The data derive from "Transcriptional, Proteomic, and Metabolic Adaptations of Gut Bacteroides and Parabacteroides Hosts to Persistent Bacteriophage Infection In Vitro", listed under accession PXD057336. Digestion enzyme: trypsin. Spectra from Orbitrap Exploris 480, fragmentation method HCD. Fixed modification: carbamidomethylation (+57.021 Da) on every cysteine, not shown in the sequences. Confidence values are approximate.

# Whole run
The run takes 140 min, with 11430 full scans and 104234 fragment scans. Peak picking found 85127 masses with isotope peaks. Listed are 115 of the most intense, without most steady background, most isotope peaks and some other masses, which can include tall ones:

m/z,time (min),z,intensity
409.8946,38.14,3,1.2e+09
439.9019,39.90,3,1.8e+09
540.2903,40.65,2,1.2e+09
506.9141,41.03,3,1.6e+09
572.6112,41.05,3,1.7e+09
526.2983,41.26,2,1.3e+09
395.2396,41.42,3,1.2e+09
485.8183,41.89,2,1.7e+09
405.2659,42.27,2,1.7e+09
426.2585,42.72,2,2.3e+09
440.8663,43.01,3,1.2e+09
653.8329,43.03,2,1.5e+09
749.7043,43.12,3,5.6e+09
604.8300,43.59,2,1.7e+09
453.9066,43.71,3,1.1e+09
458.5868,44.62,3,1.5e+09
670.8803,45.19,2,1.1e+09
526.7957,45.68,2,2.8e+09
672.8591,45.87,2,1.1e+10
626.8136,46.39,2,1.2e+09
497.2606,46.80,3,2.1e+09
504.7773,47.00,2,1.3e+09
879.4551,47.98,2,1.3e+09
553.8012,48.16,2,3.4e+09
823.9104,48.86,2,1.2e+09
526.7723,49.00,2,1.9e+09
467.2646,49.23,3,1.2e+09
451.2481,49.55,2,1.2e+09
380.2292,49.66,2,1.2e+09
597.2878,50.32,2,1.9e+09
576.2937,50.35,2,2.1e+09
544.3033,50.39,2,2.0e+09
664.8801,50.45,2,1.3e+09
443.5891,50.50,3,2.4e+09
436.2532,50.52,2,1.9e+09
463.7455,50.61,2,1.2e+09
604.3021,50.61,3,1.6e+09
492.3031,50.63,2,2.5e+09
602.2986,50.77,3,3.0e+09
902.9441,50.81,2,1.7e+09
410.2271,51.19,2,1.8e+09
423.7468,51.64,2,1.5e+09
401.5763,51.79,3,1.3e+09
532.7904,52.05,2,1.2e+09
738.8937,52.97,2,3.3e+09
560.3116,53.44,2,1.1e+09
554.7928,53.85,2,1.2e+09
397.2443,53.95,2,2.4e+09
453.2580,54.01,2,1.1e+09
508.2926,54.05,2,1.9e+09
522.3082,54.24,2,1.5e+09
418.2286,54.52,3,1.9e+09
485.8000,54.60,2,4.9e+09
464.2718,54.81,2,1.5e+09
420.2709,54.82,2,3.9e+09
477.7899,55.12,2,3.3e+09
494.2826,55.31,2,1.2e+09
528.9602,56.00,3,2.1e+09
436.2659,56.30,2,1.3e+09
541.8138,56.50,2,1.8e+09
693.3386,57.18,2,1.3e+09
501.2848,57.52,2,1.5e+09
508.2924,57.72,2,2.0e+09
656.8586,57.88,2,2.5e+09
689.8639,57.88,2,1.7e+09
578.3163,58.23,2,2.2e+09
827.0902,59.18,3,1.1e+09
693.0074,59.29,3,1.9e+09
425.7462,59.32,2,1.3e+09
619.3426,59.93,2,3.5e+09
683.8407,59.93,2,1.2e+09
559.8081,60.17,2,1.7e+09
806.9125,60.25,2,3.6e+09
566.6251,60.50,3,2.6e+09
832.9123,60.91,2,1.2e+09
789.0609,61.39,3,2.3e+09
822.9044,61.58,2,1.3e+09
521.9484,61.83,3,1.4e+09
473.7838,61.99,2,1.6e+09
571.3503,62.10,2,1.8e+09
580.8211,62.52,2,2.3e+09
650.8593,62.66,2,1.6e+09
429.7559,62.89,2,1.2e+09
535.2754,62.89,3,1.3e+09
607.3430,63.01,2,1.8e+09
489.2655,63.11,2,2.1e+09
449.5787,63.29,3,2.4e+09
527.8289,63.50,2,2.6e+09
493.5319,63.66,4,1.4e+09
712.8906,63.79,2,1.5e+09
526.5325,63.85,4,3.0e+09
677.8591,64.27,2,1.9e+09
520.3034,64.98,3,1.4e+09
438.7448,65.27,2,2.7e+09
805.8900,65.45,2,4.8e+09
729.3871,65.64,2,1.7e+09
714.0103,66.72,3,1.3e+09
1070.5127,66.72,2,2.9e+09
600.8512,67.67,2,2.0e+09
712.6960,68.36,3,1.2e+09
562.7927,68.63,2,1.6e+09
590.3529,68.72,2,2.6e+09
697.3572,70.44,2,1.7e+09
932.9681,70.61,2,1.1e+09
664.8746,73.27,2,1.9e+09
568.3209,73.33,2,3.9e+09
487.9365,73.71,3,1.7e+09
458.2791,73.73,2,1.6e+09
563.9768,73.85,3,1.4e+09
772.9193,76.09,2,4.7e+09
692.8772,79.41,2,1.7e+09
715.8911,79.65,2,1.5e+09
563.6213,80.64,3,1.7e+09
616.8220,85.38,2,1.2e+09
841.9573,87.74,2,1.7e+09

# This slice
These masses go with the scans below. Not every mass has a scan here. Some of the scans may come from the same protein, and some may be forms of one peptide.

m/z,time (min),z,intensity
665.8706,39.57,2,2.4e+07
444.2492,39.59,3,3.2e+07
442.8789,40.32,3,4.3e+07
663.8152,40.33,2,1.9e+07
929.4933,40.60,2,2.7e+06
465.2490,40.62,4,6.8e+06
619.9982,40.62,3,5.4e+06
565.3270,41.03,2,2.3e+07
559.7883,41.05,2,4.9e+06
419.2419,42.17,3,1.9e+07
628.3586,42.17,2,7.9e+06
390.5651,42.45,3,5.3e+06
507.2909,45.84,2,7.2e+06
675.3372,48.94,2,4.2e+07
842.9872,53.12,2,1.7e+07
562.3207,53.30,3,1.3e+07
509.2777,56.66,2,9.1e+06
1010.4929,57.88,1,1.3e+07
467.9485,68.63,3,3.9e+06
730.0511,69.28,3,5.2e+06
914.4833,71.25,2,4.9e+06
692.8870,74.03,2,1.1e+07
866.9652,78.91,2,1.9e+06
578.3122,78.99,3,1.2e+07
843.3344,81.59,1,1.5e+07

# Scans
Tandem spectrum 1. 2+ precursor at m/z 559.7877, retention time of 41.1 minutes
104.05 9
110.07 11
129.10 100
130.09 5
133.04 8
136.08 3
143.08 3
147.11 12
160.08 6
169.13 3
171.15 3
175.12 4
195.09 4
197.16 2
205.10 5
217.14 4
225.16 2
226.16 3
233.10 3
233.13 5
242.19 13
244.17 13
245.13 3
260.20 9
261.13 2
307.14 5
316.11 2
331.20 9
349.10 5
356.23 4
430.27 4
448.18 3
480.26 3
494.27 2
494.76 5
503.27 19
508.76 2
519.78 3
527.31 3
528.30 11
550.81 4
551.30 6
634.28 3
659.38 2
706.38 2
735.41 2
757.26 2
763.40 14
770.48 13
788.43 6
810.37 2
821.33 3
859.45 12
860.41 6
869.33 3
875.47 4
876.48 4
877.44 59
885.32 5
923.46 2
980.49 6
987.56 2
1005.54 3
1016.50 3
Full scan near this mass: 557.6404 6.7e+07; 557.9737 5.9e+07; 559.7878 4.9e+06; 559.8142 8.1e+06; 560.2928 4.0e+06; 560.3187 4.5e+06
Plausible peptides:
1. MGCPIKGDLK | fairly high, 90%
Fragment assignments:
129.10 → y1-H2O+
770.48 → y7+
147.11 → y1+
104.05 → M immonium
260.20 → y2+
133.04 → C(cam) immonium
349.10 → b3+
130.09 → y1-NH3+
494.27 → y9++
Another precursor seems to contribute: LKNGFEVSPK (2+, m/z 559.81): b2+ 242.19, y2+ 244.17, y3+ 331.20, b3+ 356.23, y6+ 706.38, y7+ 763.40, b7+ 788.43, y8+ 877.44, y9+ 1005.54

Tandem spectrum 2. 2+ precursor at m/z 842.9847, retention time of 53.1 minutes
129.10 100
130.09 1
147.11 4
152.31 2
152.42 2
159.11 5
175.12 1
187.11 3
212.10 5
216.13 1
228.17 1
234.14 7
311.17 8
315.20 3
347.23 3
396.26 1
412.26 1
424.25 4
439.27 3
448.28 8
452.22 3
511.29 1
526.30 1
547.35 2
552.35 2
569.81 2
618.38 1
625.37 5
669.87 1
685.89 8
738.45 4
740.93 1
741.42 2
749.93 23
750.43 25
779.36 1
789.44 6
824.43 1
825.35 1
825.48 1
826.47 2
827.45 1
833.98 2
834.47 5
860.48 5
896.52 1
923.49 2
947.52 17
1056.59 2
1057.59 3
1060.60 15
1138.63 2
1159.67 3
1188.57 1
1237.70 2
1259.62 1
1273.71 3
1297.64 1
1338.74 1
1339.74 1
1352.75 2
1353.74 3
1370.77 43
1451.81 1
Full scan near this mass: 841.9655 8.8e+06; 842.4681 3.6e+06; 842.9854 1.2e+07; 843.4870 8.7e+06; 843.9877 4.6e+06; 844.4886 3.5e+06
Plausible peptides:
1. SVKPNVISAGNAVTLSK | high, 99%
Fragment assignments:
129.10 → y1-H2O+
1370.77 → y14+
750.43 → y15++ isotope
749.93 → y15++
947.52 → y10+
1060.60 → y11+
311.17 → internal PNV
448.28 → y4+
685.89 → y14++
234.14 → y2+
789.44 → y8+
625.37 → b6+
834.47 → prec-NH3++
212.10 → internal PN
159.11 → a2+
860.48 → y9+
147.11 → y1+
738.45 → b7+
424.25 → internal PNVI
347.23 → y3+
315.20 → b3+
1273.71 → y13+
1353.74 → y14-NH3+
1159.67 → y12+
187.11 → b2+
439.27 → internal VKPN
1237.70 → b13+
741.42 → y15-NH3++
569.81 → b12++
1352.75 → y14-H2O+
833.98 → prec-H2O++
1138.63 → b12+
547.35 → y5+
825.48 → b8+
618.38 → y6+
130.09 → y1-NH3+
228.17 → internal VK
896.52 → b9+
526.30 → b5+
740.93 → y15-H2O++
1339.74 → b14+ isotope
412.26 → b4+
216.13 → y2-H2O+
511.29 → internal PNVIS
669.87 → b14++
1451.81 → b15+
1338.74 → b14+

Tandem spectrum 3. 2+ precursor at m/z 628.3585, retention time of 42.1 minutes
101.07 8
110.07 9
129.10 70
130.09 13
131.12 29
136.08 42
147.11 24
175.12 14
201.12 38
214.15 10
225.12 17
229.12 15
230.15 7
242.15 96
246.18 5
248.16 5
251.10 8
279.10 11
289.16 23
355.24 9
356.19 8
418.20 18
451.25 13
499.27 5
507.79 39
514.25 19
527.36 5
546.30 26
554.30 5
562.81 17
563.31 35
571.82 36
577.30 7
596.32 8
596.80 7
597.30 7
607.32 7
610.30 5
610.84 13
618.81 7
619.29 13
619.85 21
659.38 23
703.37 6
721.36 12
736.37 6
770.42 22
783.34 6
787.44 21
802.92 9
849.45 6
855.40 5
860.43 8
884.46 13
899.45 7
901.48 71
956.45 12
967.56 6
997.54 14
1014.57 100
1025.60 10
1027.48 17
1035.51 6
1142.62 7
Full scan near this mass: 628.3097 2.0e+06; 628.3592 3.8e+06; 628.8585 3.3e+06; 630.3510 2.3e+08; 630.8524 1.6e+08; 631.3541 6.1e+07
Plausible peptides:
1. IQINQLKENR | high, 99%
Fragment assignments:
1014.57 → y8+
242.15 → b2+
901.48 → y7+
507.79 → y8++
571.82 → y9++
563.31 → y9-NH3++
546.30 → y4+
289.16 → y2+
659.38 → y5+
770.42 → y6-NH3+
619.85 → prec-NH3++
787.44 → y6+
418.20 → y3+
562.81 → y9-H2O++
225.12 → b2-NH3+
997.54 → y8-NH3+
175.12 → y1+
884.46 → y7-NH3+
451.25 → y7++
214.15 → a2+
355.24 → b3+
101.07 → Q immonium
356.19 → internal QIN
1142.62 → y9+
967.56 → b8+
499.27 → y8-NH3++

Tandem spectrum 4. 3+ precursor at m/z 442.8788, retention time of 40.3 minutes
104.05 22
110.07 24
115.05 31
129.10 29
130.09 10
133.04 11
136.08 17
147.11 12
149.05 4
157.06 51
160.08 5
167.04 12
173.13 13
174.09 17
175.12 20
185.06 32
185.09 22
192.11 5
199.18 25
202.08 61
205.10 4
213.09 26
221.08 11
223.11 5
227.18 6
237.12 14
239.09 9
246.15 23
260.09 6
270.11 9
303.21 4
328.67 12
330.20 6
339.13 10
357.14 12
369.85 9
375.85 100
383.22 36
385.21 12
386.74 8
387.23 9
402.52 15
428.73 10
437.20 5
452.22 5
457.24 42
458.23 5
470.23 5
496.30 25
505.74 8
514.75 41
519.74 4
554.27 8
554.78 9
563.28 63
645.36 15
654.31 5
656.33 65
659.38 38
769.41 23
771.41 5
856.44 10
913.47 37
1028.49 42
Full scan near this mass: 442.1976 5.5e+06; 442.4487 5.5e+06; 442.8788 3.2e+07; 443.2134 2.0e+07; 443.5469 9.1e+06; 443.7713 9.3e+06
Plausible peptides:
1. SNPDGSICLHAR | high, 99%
Fragment assignments:
375.85 → y10+++
656.33 → y5+
563.28 → y10++
202.08 → b2+
457.24 → y8++
1028.49 → y9+
514.75 → y9++
913.47 → y8+
383.22 → y3+
185.06 → b2-NH3+
213.09 → internal PD
496.30 → y4+
110.07 → H immonium
769.41 → y6+
246.15 → y2+
185.09 → internal PD-CO
175.12 → y1+
174.09 → a2+
357.14 → internal PDGS
385.21 → y6++
328.67 → y5++
133.04 → C(cam) immonium
856.44 → y7+
428.73 → y7++
554.78 → y10-H2O++ isotope
270.11 → internal PDG
505.74 → y9-H2O++
554.27 → y10-H2O++
260.09 → internal DGS
192.11 → y3++
437.20 → prec-NH3+++

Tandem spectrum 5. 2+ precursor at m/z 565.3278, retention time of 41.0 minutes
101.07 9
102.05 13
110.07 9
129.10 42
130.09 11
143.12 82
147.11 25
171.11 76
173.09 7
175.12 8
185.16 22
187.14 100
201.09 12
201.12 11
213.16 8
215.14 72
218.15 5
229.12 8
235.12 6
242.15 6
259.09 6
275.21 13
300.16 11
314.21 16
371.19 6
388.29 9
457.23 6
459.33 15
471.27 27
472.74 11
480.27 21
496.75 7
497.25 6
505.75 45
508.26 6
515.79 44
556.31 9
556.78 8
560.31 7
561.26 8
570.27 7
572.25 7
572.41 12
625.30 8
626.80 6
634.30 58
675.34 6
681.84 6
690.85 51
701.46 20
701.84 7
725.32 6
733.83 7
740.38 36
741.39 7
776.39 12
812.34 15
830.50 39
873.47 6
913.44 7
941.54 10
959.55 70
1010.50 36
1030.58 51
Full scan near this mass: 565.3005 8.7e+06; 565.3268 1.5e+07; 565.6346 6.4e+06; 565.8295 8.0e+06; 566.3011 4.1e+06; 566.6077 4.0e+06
Plausible peptides:
1. VAEEEIALKK | high, 99%
Fragment assignments:
143.12 → a2+
171.11 → b2+
959.55 → y8+
1030.58 → y9+
515.79 → y9++
129.10 → y1-H2O+
830.50 → y7+
471.27 → y8-H2O++
147.11 → y1+
480.27 → y8++
701.46 → y6+
459.33 → y4+
275.21 → y2+
102.05 → E immonium
201.09 → internal AE
572.41 → y5+
300.16 → b3+
130.09 → y1-NH3+
941.54 → y8-H2O+
388.29 → y3+
173.09 → internal AE-CO
259.09 → internal EE
Another precursor seems to contribute: TLVIGAEPHTDEQRK (3+, m/z 565.30): b2+ 215.14, b3+ 314.21, y4+ 560.31, y5+ 675.34, y6+ 776.39, y8+ 1010.50

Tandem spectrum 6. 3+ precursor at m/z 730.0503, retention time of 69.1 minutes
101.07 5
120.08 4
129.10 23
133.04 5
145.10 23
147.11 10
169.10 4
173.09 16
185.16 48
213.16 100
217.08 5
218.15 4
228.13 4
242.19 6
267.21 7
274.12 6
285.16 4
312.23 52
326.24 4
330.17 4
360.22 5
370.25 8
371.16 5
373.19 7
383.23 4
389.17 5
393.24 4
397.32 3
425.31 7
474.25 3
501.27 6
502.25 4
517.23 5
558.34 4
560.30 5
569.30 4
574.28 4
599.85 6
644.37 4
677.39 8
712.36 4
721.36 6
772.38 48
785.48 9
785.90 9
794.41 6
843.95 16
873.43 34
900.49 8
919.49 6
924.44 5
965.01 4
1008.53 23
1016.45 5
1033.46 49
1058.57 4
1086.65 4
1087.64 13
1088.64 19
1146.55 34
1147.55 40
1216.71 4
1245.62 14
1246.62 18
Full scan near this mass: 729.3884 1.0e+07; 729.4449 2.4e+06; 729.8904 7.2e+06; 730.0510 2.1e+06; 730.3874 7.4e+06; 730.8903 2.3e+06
Plausible peptides:
1. TASEIVQGDKTGDTPLSEIVK | fairly high, 90%
Fragment assignments:
145.10 → a2+
129.10 → y1-H2O+
1008.53 → y19++
173.09 → b2+
843.95 → y16++
147.11 → y1+
785.90 → y15-NH3++
785.48 → y7+
900.49 → y17++
794.41 → y15++
389.17 → b4+
371.16 → b4-H2O+
101.07 → Q immonium
1058.57 → y10+
393.24 → y7++
965.01 → y18++
644.37 → y12++
502.25 → b5+
Another precursor seems to contribute: VLVLCTPDAEAAAK (2+, m/z 729.39): b2+ 213.16, y2+ 218.15, b3+ 312.23, y4+ 360.22, b4+ 425.31, y6+ 560.30, y8+ 772.38, y9+ 873.43, y10+ 1033.46, y11+ 1146.55, y12+ 1245.62

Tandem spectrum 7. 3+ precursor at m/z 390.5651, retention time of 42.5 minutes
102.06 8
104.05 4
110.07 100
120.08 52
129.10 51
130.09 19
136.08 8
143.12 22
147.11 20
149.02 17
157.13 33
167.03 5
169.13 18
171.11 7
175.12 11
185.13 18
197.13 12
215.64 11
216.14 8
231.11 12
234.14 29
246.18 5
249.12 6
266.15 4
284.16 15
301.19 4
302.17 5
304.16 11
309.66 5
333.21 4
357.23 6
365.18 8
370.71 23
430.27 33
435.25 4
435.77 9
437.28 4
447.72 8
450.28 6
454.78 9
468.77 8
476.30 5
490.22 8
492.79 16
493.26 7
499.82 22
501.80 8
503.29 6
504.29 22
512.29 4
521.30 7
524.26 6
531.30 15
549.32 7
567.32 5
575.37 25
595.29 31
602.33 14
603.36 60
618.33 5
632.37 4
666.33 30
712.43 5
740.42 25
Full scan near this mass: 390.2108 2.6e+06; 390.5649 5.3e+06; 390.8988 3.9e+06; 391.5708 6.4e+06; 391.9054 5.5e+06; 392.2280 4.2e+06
Plausible peptides:
1. RISFVHPVSK | high, 99%
Fragment assignments:
110.07 → H immonium
603.36 → b5+
120.08 → F immonium
129.10 → y1-H2O+
430.27 → y4+
234.14 → y2+
740.42 → b6+
575.37 → a5+
370.71 → b6++
504.29 → b4+
147.11 → y1+
130.09 → y1-NH3+
169.13 → internal PV-CO
284.16 → y5++
197.13 → internal PV
215.64 → y4++
216.14 → y2-H2O+
468.77 → b8++
549.32 → y5-H2O+
503.29 → b9-H2O++
357.23 → b3+
712.43 → a6+
476.30 → a4+
567.32 → y5+
333.21 → y3+
512.29 → b9++

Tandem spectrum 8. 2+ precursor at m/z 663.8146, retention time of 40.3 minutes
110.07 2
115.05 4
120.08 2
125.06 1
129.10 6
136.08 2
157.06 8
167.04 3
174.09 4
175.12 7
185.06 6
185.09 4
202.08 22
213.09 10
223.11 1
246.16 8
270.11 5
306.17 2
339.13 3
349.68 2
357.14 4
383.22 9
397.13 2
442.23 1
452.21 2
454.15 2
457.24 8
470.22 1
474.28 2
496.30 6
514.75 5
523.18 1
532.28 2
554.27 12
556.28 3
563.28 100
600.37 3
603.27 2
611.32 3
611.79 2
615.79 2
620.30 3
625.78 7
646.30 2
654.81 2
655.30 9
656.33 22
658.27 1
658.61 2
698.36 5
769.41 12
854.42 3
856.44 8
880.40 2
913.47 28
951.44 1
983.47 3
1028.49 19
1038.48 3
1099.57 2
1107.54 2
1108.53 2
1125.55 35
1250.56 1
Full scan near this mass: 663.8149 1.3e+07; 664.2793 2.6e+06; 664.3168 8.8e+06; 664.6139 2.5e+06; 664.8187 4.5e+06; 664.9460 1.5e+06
The same neutral mass as scan 4, at another charge and at about the same time. Recurring here: that scan's y5+, y6+, y7+, y8+, y8++, y9+, y9++ and y10++.
Plausible peptides:
1. SNPDGSICLHAR | high, 99%
Fragment assignments:
563.28 → y10++
1125.55 → y10+
913.47 → y8+
656.33 → y5+
202.08 → b2+
1028.49 → y9+
554.27 → y10-H2O++
769.41 → y6+
213.09 → internal PD
655.30 → prec-NH3++
383.22 → y3+
457.24 → y8++
856.44 → y7+
246.16 → y2+
175.12 → y1+
496.30 → y4+
185.06 → b2-NH3+
514.75 → y9++
270.11 → internal PDG
185.09 → internal PD-CO
174.09 → a2+
357.14 → internal PDGS
620.30 → y11++
110.07 → H immonium
397.13 → b4-NH3+
611.79 → y11-NH3++
1108.53 → y10-NH3+
1107.54 → y10-H2O+
654.81 → prec-H2O++
454.15 → b5-NH3+
470.22 → internal PDGSI

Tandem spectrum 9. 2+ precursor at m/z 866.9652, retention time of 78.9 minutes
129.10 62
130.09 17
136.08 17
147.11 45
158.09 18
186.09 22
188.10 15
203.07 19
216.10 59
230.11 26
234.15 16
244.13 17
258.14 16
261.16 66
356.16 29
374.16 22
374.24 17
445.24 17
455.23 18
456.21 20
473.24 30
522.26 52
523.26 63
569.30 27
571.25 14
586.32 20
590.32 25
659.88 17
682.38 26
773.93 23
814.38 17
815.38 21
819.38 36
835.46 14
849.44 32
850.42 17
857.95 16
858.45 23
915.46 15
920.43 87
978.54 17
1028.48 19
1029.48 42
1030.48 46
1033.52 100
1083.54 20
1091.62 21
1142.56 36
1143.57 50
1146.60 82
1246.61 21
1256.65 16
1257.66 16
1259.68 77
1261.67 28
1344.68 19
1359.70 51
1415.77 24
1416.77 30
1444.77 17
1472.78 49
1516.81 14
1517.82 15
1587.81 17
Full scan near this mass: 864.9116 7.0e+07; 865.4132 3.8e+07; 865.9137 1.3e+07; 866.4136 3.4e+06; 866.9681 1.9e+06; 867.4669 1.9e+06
Plausible peptides:
1. ADLDQVLGRDYLINK | high, 99%
Fragment assignments:
261.16 → y2+
129.10 → y1-H2O+
1359.70 → b12+
1472.78 → b13+
147.11 → y1+
1416.77 → y12-H2O+ isotope
1415.77 → y12-H2O+
773.93 → y13++
858.45 → prec-NH3++
1091.62 → y9+
1246.61 → b11+
1083.54 → b10+
978.54 → y8+
244.13 → y2-NH3+
130.09 → y1-NH3+
1444.77 → a13+
659.88 → y11++
136.08 → Y immonium
857.95 → prec-H2O++
Another precursor seems to contribute: NTTGVLLLTNDGDLASK (2+, m/z 866.46): b2+ 216.10, y2+ 234.15, b5+ 473.24, b6+ 586.32, y6+ 590.32, y8+ 819.38, y9+ 920.43, y10+ 1033.52, y11+ 1146.60, y12+ 1259.68, y15+ 1516.81

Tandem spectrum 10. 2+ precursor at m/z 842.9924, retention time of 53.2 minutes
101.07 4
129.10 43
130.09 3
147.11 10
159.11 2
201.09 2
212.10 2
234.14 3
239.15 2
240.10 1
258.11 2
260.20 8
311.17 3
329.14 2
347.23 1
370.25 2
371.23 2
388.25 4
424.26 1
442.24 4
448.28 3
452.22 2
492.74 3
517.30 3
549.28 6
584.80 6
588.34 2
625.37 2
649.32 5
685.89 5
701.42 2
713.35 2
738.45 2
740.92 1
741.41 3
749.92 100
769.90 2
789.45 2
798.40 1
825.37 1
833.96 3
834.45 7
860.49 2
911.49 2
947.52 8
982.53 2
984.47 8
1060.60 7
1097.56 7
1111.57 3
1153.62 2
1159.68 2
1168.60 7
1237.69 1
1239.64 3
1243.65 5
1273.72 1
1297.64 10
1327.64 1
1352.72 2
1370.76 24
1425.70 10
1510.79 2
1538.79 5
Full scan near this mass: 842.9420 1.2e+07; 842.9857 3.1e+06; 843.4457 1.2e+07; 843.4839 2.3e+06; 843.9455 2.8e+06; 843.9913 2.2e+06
Same precursor as scan 2 and at about the same time. Shared peaks include scan 2's y8+, y9+, y10+, y11+, y12+, y13+, y14+ and y14++.
Plausible peptides:
1. SVKPNVISAGNAVTLSK | fairly high, 90%
Fragment assignments:
129.10 → y1-H2O+
1370.76 → y14+
147.11 → y1+
947.52 → y10+
1060.60 → y11+
685.89 → y14++
130.09 → y1-NH3+
311.17 → internal PNV
234.14 → y2+
448.28 → y4+
371.23 → internal VISA
789.45 → y8+
625.37 → b6+
159.11 → a2+
738.45 → b7+
1159.68 → y12+
860.49 → y9+
1273.72 → y13+
424.26 → internal PNVI
740.92 → y15-H2O++
347.23 → y3+
1237.69 → b13+

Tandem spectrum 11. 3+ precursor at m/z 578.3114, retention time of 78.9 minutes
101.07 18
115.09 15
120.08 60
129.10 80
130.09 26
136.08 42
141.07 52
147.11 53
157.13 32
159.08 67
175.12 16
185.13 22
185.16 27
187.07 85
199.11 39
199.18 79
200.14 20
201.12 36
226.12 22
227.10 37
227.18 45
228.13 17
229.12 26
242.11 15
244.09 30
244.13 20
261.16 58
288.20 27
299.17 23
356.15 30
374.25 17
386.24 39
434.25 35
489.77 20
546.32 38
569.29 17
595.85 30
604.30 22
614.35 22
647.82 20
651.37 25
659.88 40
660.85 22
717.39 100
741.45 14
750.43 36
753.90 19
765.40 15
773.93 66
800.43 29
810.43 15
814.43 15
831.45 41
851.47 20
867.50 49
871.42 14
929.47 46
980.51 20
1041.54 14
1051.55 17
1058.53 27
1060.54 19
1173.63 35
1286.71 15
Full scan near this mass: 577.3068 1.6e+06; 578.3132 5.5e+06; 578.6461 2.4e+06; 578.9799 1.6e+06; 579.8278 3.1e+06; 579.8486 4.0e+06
The same neutral mass as scan 9, in a different charge state and at about the same time. Shared peaks include that scan's y1+, y2+, y11++ and y13++.
Plausible peptides:
1. ADLDQVLGRDYLINK | high, 99%
Fragment assignments:
717.39 → y12++
187.07 → b2+
129.10 → y1-H2O+
159.08 → a2+
773.93 → y13++
261.16 → y2+
147.11 → y1+
136.08 → Y immonium
831.45 → y14++
659.88 → y11++
546.32 → y9++
595.85 → y10++
130.09 → y1-NH3+
651.37 → y11-NH3++
244.13 → y2-NH3+
489.77 → y8++
101.07 → Q immonium
Another precursor seems to contribute: LILVDQAETPLHDIR (3+, m/z 578.32): y1+ 175.12, b2+ 227.18, y2+ 288.20, y6+ 750.43, y7+ 851.47, y8+ 980.51, y9+ 1051.55

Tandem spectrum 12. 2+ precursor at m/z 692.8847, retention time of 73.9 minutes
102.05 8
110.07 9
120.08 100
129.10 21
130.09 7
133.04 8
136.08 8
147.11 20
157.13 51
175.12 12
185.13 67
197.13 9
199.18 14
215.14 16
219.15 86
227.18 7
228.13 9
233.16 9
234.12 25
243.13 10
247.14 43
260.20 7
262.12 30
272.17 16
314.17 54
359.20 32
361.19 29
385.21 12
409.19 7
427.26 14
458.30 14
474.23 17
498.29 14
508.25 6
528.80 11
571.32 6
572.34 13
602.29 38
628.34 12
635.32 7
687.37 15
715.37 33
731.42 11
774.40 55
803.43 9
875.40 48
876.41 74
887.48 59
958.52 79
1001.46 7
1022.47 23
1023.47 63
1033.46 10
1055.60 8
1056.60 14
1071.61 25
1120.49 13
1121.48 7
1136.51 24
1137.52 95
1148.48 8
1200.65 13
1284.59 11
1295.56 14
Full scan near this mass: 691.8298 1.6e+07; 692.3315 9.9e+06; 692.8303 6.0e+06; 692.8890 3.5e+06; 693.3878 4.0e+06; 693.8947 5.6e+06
Plausible peptides:
1. ALEIALSDNPTIK | high, 99%
Fragment assignments:
958.52 → y9+
185.13 → b2+
887.48 → y8+
774.40 → y7+
314.17 → b3+
157.13 → a2+
1071.61 → y10+
129.10 → y1-H2O+
147.11 → y1+
687.37 → y6+
458.30 → y4+
498.29 → b5+
427.26 → b4+
1200.65 → y11+
572.34 → y5+
102.05 → E immonium
260.20 → y2+
130.09 → y1-NH3+
Another precursor seems to contribute: VFNFCIQDSPR (2+, m/z 691.83): y1+ 175.12, b2+ 247.14, y2+ 272.17, y3+ 359.20, b3+ 361.19, y4+ 474.23, b4+ 508.25, y5+ 602.29, y6+ 715.37, y7+ 875.40, y8+ 1022.47, y9+ 1136.51

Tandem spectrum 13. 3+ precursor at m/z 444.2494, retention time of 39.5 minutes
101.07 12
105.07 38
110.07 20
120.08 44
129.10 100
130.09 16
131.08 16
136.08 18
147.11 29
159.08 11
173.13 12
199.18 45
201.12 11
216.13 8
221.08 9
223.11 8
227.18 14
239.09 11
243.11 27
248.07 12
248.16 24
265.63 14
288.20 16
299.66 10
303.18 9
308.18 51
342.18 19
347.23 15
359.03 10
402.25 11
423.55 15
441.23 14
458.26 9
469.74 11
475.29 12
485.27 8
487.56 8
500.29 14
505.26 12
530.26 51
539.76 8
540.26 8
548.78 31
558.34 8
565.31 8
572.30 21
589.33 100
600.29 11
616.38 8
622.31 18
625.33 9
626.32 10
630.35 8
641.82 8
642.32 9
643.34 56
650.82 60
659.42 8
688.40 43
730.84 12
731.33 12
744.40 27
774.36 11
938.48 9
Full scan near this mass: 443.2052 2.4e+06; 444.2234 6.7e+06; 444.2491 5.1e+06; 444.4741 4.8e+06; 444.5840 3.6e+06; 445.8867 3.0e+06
Plausible peptides:
1. ASKQDLVNQVTK | high, 99%
Fragment assignments:
589.33 → y5+
129.10 → y1-H2O+
643.34 → b6+
530.26 → b5+
688.40 → y6+
147.11 → y1+
248.16 → y2+
572.30 → y5-NH3+
342.18 → internal VNQ
130.09 → y1-NH3+
131.08 → a2+
347.23 → y3+
265.63 → b5++
101.07 → Q immonium
159.08 → b2+
626.32 → b6-NH3+
458.26 → y4-NH3+
625.33 → b6-H2O+
485.27 → internal KQDL
630.35 → y11++

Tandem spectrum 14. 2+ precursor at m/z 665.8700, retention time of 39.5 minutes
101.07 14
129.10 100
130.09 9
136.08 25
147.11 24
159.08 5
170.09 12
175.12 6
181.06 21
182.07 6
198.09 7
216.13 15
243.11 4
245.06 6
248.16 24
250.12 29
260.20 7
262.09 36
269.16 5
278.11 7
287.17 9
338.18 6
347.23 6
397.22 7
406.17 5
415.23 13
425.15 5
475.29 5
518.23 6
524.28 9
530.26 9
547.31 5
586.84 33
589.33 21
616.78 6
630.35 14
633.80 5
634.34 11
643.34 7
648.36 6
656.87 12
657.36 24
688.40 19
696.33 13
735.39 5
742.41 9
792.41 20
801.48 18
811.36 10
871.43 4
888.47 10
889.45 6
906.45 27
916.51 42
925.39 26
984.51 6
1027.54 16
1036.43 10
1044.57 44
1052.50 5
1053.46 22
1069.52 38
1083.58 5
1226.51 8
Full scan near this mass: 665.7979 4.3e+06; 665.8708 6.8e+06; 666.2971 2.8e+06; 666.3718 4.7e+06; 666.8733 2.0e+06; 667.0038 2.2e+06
Same neutral mass as scan 13, in a different charge state and at about the same time. Shared peaks include that scan's b5+, b6+, y1+, y2+, y3+, y5+, y6+ and y11++.
Plausible peptides:
1. ASKQDLVNQVTK | high, 99%
Fragment assignments:
129.10 → y1-H2O+
1044.57 → y9+
916.51 → y8+
586.84 → y10++
147.11 → y1+
657.36 → prec-NH3++
248.16 → y2+
589.33 → y5+
688.40 → y6+
801.48 → y7+
1027.54 → y9-NH3+
216.13 → internal SK
630.35 → y11++
101.07 → Q immonium
415.23 → b4+
287.17 → b3+
130.09 → y1-NH3+
530.26 → b5+
742.41 → b7+
397.22 → b4-H2O+
643.34 → b6+
347.23 → y3+
984.51 → b9+
1083.58 → b10+
269.16 → b3-H2O+
159.08 → b2+
475.29 → y4+
243.11 → internal NQ
Another precursor seems to contribute: NM[+15.9949]YNGTSGTELK (2+, m/z 665.80): y2+ 260.20, b2+ 262.09, b3+ 425.15, y5+ 547.31, y6+ 634.34, y7+ 735.39, y8+ 792.41, y9+ 906.45, y10+ 1069.52

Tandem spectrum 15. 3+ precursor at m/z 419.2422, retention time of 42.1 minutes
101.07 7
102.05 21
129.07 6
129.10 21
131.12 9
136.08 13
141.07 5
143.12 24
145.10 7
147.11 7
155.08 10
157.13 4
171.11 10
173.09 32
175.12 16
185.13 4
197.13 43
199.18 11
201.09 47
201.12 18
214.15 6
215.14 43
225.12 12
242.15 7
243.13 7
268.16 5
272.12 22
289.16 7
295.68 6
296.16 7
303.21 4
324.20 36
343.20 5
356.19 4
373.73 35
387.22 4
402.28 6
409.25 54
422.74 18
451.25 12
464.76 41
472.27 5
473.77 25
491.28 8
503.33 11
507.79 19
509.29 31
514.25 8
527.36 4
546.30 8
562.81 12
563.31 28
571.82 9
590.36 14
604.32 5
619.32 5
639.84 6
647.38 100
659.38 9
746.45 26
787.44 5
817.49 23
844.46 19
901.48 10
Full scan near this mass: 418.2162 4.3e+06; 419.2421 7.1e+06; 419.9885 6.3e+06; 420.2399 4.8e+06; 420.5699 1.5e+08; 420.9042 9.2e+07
The same neutral mass as scan 3, at another charge and at about the same time. The peaks in common include that scan's y2+, y4+, y5+, y6+, y7+, y7++, y8++ and y9++.
Plausible peptides:
1. IQINQLKENR | high, 99%
Fragment assignments:
563.31 → y9-NH3++
102.05 → E immonium
507.79 → y8++
175.12 → y1+
225.12 → b2-NH3+
451.25 → y7++
562.81 → y9-H2O++
901.48 → y7+
571.82 → y9++
659.38 → y5+
546.30 → y4+
289.16 → y2+
101.07 → Q immonium
242.15 → b2+
214.15 → a2+
787.44 → y6+

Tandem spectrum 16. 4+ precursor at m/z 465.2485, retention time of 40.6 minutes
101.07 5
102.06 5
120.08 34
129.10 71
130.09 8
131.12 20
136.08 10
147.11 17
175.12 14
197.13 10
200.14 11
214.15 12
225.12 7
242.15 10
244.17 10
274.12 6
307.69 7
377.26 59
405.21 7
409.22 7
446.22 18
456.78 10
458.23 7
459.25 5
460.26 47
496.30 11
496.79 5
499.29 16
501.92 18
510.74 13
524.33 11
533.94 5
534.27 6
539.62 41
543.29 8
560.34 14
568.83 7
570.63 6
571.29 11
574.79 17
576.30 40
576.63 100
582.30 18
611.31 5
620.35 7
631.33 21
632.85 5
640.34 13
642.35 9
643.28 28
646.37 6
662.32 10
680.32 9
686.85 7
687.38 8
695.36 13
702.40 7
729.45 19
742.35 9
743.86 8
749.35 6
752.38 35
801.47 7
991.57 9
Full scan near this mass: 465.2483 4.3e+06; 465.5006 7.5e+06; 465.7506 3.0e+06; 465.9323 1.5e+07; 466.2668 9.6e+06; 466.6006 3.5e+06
Against scan 15, this peptide measures about 602.26 Da heavier. The peaks in common include scan 15's b2+ and y1+. Shifted by that mass, divided by the ion's charge: scan 15's y7++ to 752.38 (y12++ here).
Plausible peptides:
1. IQINQLKENRTDTER | high, 99%
Fragment assignments:
539.62 → y13+++
752.38 → y12++
631.33 → y10++
582.30 → y14+++
446.22 → y7++
501.92 → y12+++
574.79 → y9++
499.29 → internal QLKE
175.12 → y1+
695.36 → y11++
510.74 → y8++
214.15 → a2+
242.15 → b2+
743.86 → y12-NH3++
225.12 → b2-NH3+
405.21 → y3+
686.85 → y11-NH3++
101.07 → Q immonium
102.06 → E immonium

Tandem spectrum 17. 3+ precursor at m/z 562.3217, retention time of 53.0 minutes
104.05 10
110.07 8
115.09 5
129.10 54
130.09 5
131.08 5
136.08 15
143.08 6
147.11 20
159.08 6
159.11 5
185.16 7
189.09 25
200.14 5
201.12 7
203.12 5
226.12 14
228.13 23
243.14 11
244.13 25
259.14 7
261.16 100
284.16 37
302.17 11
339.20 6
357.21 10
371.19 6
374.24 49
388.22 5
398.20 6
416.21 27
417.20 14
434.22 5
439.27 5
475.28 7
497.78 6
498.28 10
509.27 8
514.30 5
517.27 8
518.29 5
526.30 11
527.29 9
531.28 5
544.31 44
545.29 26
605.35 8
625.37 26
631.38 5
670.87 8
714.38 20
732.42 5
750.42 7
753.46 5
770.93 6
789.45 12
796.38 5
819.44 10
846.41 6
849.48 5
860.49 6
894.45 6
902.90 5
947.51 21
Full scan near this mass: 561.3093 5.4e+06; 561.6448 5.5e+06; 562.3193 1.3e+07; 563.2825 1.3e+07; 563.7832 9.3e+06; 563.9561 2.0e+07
The same neutral mass as scan 2, at another charge and at about the same time. The peaks in common include scan 2's b5+, b6+, y1+, y8+, y9+ and y10+.
Plausible peptides:
1. SVKPNVISAGNAVTLSK | fairly high, 90%
Fragment assignments:
129.10 → y1-H2O+
625.37 → b6+
947.51 → y10+
147.11 → y1+
789.45 → y8+
526.30 → b5+
509.27 → b5-NH3+
860.49 → y9+
130.09 → y1-NH3+
732.42 → y7+
159.11 → a2+

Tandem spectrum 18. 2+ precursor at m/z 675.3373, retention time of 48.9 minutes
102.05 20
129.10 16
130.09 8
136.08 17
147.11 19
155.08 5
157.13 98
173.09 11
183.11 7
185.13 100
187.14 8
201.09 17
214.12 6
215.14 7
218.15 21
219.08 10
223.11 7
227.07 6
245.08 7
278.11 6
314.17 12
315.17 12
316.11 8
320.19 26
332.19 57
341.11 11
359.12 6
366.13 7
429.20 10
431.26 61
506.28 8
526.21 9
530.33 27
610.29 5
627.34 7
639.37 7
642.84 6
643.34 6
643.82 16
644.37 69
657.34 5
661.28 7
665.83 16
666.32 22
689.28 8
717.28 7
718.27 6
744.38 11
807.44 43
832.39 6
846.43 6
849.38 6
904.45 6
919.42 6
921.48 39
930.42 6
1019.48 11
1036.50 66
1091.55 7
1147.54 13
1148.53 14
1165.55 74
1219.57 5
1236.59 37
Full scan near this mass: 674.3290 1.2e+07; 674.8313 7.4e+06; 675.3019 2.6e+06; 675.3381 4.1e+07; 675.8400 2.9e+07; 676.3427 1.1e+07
Plausible peptides:
1. LAEDNYNVVNAK | high, 99%
Fragment assignments:
185.13 → b2+
157.13 → a2+
1165.55 → y10+
644.37 → y6+
1036.50 → y9+
431.26 → y4+
332.19 → y3+
807.44 → y7+
921.48 → y8+
1236.59 → y11+
530.33 → y5+
218.15 → y2+
102.05 → E immonium
147.11 → y1+
136.08 → Y immonium
201.09 → internal AE
129.10 → y1-H2O+
1148.53 → y10-NH3+
1147.54 → y10-H2O+
314.17 → b3+
315.17 → y3-NH3+
1019.48 → y9-NH3+
173.09 → internal AE-CO
341.11 → internal EDN-H2O
429.20 → b4+
526.21 → b5-NH3+
316.11 → internal AED
689.28 → b6-NH3+
130.09 → y1-NH3+
627.34 → y6-NH3+
245.08 → internal ED
359.12 → internal EDN
904.45 → y8-NH3+
919.42 → b8+
214.12 → internal NV
278.11 → internal NY
227.07 → internal ED-H2O
1219.57 → y11-NH3+

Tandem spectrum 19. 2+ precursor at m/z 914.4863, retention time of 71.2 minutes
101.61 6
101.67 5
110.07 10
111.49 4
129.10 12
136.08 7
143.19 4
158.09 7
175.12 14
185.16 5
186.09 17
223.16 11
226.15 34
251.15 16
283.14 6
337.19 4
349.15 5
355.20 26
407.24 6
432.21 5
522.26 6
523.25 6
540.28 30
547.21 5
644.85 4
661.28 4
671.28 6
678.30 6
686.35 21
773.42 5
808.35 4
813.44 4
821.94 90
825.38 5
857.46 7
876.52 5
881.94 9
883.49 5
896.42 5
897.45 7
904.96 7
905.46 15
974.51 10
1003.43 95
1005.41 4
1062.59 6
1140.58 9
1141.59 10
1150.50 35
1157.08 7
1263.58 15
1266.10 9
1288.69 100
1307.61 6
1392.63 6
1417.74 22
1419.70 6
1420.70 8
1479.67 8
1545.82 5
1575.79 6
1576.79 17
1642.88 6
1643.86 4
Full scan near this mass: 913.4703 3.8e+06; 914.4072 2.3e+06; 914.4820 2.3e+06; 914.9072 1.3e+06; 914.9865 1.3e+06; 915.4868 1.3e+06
Plausible peptides:
1. NAPKEPEGELVNYLVR | high, 99%
Fragment assignments:
1288.69 → y11+
821.94 → y14++
226.15 → internal PK
540.28 → b5+
355.20 → internal PKE
1417.74 → y12+
186.09 → b2+
175.12 → y1+
857.46 → y15++
158.09 → a2+
136.08 → Y immonium
283.14 → b3+
1062.59 → y9+
1642.88 → y14+
523.25 → b5-NH3+
522.26 → b5-H2O+
876.52 → y7+
773.42 → y13++
1545.82 → y13+
337.19 → internal PKE-H2O
644.85 → y11++
Another precursor seems to contribute: ANYSELFPSEEEAADR (2+, m/z 914.40): b3+ 349.15, b6+ 678.30, b7+ 825.38, y9+ 1003.43, y10+ 1150.50, y11+ 1263.58, y12+ 1392.63

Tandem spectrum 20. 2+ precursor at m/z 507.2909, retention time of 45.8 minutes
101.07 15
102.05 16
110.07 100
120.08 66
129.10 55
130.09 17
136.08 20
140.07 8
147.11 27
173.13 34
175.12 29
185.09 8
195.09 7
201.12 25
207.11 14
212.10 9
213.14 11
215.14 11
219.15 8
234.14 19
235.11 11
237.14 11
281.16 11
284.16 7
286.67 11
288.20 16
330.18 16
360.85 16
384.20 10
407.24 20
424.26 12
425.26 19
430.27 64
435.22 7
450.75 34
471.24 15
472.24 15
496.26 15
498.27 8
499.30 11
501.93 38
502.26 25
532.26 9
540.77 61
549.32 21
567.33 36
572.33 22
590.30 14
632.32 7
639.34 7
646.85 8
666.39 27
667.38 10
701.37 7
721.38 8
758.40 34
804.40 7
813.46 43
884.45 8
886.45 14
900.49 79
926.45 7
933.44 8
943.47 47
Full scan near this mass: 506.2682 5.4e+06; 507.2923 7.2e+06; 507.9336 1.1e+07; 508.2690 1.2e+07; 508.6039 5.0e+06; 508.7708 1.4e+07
Compared with scan 7, this peptide measures about 156.11 Da lighter. The peaks in common include scan 7's y1+, y2+, y4+, y5+ and y5++. Moved by the same mass: scan 7's b3+ to 201.12 (b2+ here).
Plausible peptides:
1. ISFVHPVSK | high, 99%
Fragment assignments:
110.07 → H immonium
900.49 → y8+
120.08 → F immonium
430.27 → y4+
129.10 → y1-H2O+
813.46 → y7+
567.33 → y5+
173.13 → a2+
450.75 → y8++
147.11 → y1+
666.39 → y6+
201.12 → b2+
549.32 → y5-H2O+
407.24 → y7++
234.14 → y2+
130.09 → y1-NH3+
330.18 → b3-H2O+
471.24 → internal SFVH
237.14 → internal VH
384.20 → internal FVH
284.16 → y5++

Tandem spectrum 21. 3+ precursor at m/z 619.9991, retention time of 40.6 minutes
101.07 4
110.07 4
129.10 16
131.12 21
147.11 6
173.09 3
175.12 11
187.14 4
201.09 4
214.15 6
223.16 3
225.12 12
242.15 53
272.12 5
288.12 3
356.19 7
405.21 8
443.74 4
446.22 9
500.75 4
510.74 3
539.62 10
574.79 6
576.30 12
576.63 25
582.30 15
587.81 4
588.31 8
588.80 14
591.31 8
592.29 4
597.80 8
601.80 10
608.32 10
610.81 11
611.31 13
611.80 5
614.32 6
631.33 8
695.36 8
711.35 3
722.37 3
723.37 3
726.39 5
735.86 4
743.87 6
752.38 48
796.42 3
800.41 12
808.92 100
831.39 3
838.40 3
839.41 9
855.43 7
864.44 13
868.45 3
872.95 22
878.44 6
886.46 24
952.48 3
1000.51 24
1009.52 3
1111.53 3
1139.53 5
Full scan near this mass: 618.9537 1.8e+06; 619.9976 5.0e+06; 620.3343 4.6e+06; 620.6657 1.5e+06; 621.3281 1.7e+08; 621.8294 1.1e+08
The same neutral mass as scan 16, in a different charge state and at about the same time. The peaks in common include that scan's y7++, y8++, y9++, y10++, y11++, y12++, y13+++ and y14+++.
Plausible peptides:
1. IQINQLKENRTDTER | high, 99%
Fragment assignments:
808.92 → y13++
242.15 → b2+
752.38 → y12++
872.95 → y14++
582.30 → y14+++
864.44 → y14-NH3++
225.12 → b2-NH3+
800.41 → y13-NH3++
175.12 → y1+
539.62 → y13+++
446.22 → y7++
631.33 → y10++
405.21 → y3+
695.36 → y11++
356.19 → internal QIN
743.87 → y12-NH3++
614.32 → prec-NH3+++
214.15 → a2+
574.79 → y9++
101.07 → Q immonium
510.74 → y8++

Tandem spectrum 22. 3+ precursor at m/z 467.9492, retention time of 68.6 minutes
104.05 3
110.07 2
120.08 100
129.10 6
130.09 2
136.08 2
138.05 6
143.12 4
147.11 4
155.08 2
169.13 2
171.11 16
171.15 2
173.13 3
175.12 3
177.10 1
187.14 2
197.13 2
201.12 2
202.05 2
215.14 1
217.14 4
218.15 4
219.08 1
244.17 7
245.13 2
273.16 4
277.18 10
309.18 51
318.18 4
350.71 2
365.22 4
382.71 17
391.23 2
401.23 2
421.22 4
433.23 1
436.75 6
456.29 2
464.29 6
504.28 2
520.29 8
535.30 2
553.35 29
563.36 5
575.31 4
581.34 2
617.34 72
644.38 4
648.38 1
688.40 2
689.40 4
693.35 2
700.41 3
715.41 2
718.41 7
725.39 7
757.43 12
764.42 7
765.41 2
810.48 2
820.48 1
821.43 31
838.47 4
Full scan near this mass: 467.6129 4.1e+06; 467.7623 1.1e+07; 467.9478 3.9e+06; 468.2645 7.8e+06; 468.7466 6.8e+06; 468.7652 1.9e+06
Plausible peptides:
1. LDRPVSGLVVFAK isolated at M+1 | high, 98%
Fragment assignments:
120.08 → F immonium
553.35 → a5+
725.39 → b7+
464.29 → y4+
129.10 → y1-H2O+
563.36 → y5+
147.11 → y1+
365.22 → y3+
318.18 → internal VFA
838.47 → b8+
644.38 → y12++
218.15 → y2+
810.48 → a8+
201.12 → a2+
130.09 → y1-NH3+
581.34 → b5+

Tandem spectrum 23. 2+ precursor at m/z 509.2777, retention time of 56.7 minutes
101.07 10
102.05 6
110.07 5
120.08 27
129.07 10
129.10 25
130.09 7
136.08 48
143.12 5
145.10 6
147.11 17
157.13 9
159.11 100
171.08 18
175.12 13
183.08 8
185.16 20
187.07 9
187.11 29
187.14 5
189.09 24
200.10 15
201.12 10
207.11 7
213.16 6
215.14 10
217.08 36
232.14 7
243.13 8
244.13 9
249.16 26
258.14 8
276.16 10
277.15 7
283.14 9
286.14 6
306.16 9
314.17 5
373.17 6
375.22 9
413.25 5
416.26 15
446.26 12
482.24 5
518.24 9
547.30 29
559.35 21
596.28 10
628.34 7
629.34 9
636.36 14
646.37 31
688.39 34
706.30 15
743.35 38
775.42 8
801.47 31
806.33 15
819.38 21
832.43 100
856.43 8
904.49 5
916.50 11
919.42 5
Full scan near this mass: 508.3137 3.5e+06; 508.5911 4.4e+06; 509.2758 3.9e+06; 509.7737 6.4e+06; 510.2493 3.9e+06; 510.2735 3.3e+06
Plausible peptides:
1. TDIELAVEK | high, 99%
Fragment assignments:
217.08 → b2+
688.39 → y6+
801.47 → y7+
129.10 → y1-H2O+
189.09 → a2+
559.35 → y5+
147.11 → y1+
446.26 → y4+
916.50 → y8+
276.16 → y2+
375.22 → y3+
258.14 → y2-H2O+
130.09 → y1-NH3+
102.05 → E immonium
314.17 → internal ELA

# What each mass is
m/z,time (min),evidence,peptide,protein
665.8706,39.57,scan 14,ASKQDLVNQVTK,TolC family protein (A0AB37MHR3)
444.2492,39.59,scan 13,ASKQDLVNQVTK,TolC family protein (A0AB37MHR3)
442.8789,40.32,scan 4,SNPDGSICLHAR,RNA pseudouridine synthase (A0AB37MDT3)
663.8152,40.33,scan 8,SNPDGSICLHAR,RNA pseudouridine synthase (A0AB37MDT3)
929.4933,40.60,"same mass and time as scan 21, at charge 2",IQINQLKENRTDTER,TolC family protein (A0AB37MHR3)
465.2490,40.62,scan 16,IQINQLKENRTDTER,TolC family protein (A0AB37MHR3)
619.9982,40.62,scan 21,IQINQLKENRTDTER,TolC family protein (A0AB37MHR3)
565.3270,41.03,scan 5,VAEEEIALKK,TolC family protein (A0AB37MHR3)
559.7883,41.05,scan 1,MGCPIKGDLK,RNA pseudouridine synthase (A0AB37MDT3)
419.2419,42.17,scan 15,IQINQLKENR,TolC family protein (A0AB37MHR3)
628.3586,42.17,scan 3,IQINQLKENR,TolC family protein (A0AB37MHR3)
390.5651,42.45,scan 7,RISFVHPVSK,RNA pseudouridine synthase (A0AB37MDT3)
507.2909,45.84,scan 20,ISFVHPVSK,RNA pseudouridine synthase (A0AB37MDT3)
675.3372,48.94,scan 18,LAEDNYNVVNAK,TolC family protein (A0AB37MHR3)
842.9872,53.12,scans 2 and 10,SVKPNVISAGNAVTLSK,TolC family protein (A0AB37MHR3)
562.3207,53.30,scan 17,SVKPNVISAGNAVTLSK,TolC family protein (A0AB37MHR3)
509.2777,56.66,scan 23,TDIELAVEK,TolC family protein (A0AB37MHR3)
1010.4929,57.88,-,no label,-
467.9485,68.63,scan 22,LDRPVSGLVVFAK isolated at M+1,RNA pseudouridine synthase (A0AB37MDT3)
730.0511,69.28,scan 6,TASEIVQGDKTGDTPLSEIVK,RNA pseudouridine synthase (A0AB37MDT3)
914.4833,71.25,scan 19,NAPKEPEGELVNYLVR,RNA pseudouridine synthase (A0AB37MDT3)
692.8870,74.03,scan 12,ALEIALSDNPTIK,TolC family protein (A0AB37MHR3)
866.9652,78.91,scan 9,ADLDQVLGRDYLINK,TolC family protein (A0AB37MHR3)
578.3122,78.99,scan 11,ADLDQVLGRDYLINK,TolC family protein (A0AB37MHR3)
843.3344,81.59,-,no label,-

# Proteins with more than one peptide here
- Scans 1, 4, 6, 7, 8, 19, 20 and 22: 7 peptides of RNA pseudouridine synthase (DWZ32_11225, A0AB37MDT3, Bacteroides intestinalis). These scans cover residues 16-36, 57-69, 96-111, 166-175 and 181-202 of its 223 residues.
- Scans 2, 3, 5, 9, 10, 11, 12, 13, 14, 15, 16, 17, 18, 21 and 23: 9 peptides of TolC family protein (DWZ32_01615, A0AB37MHR3, Bacteroides intestinalis). These scans cover residues 41-63, 133-141, 144-155, 176-187, 207-223, 345-359 and 436-450 of its 450 residues.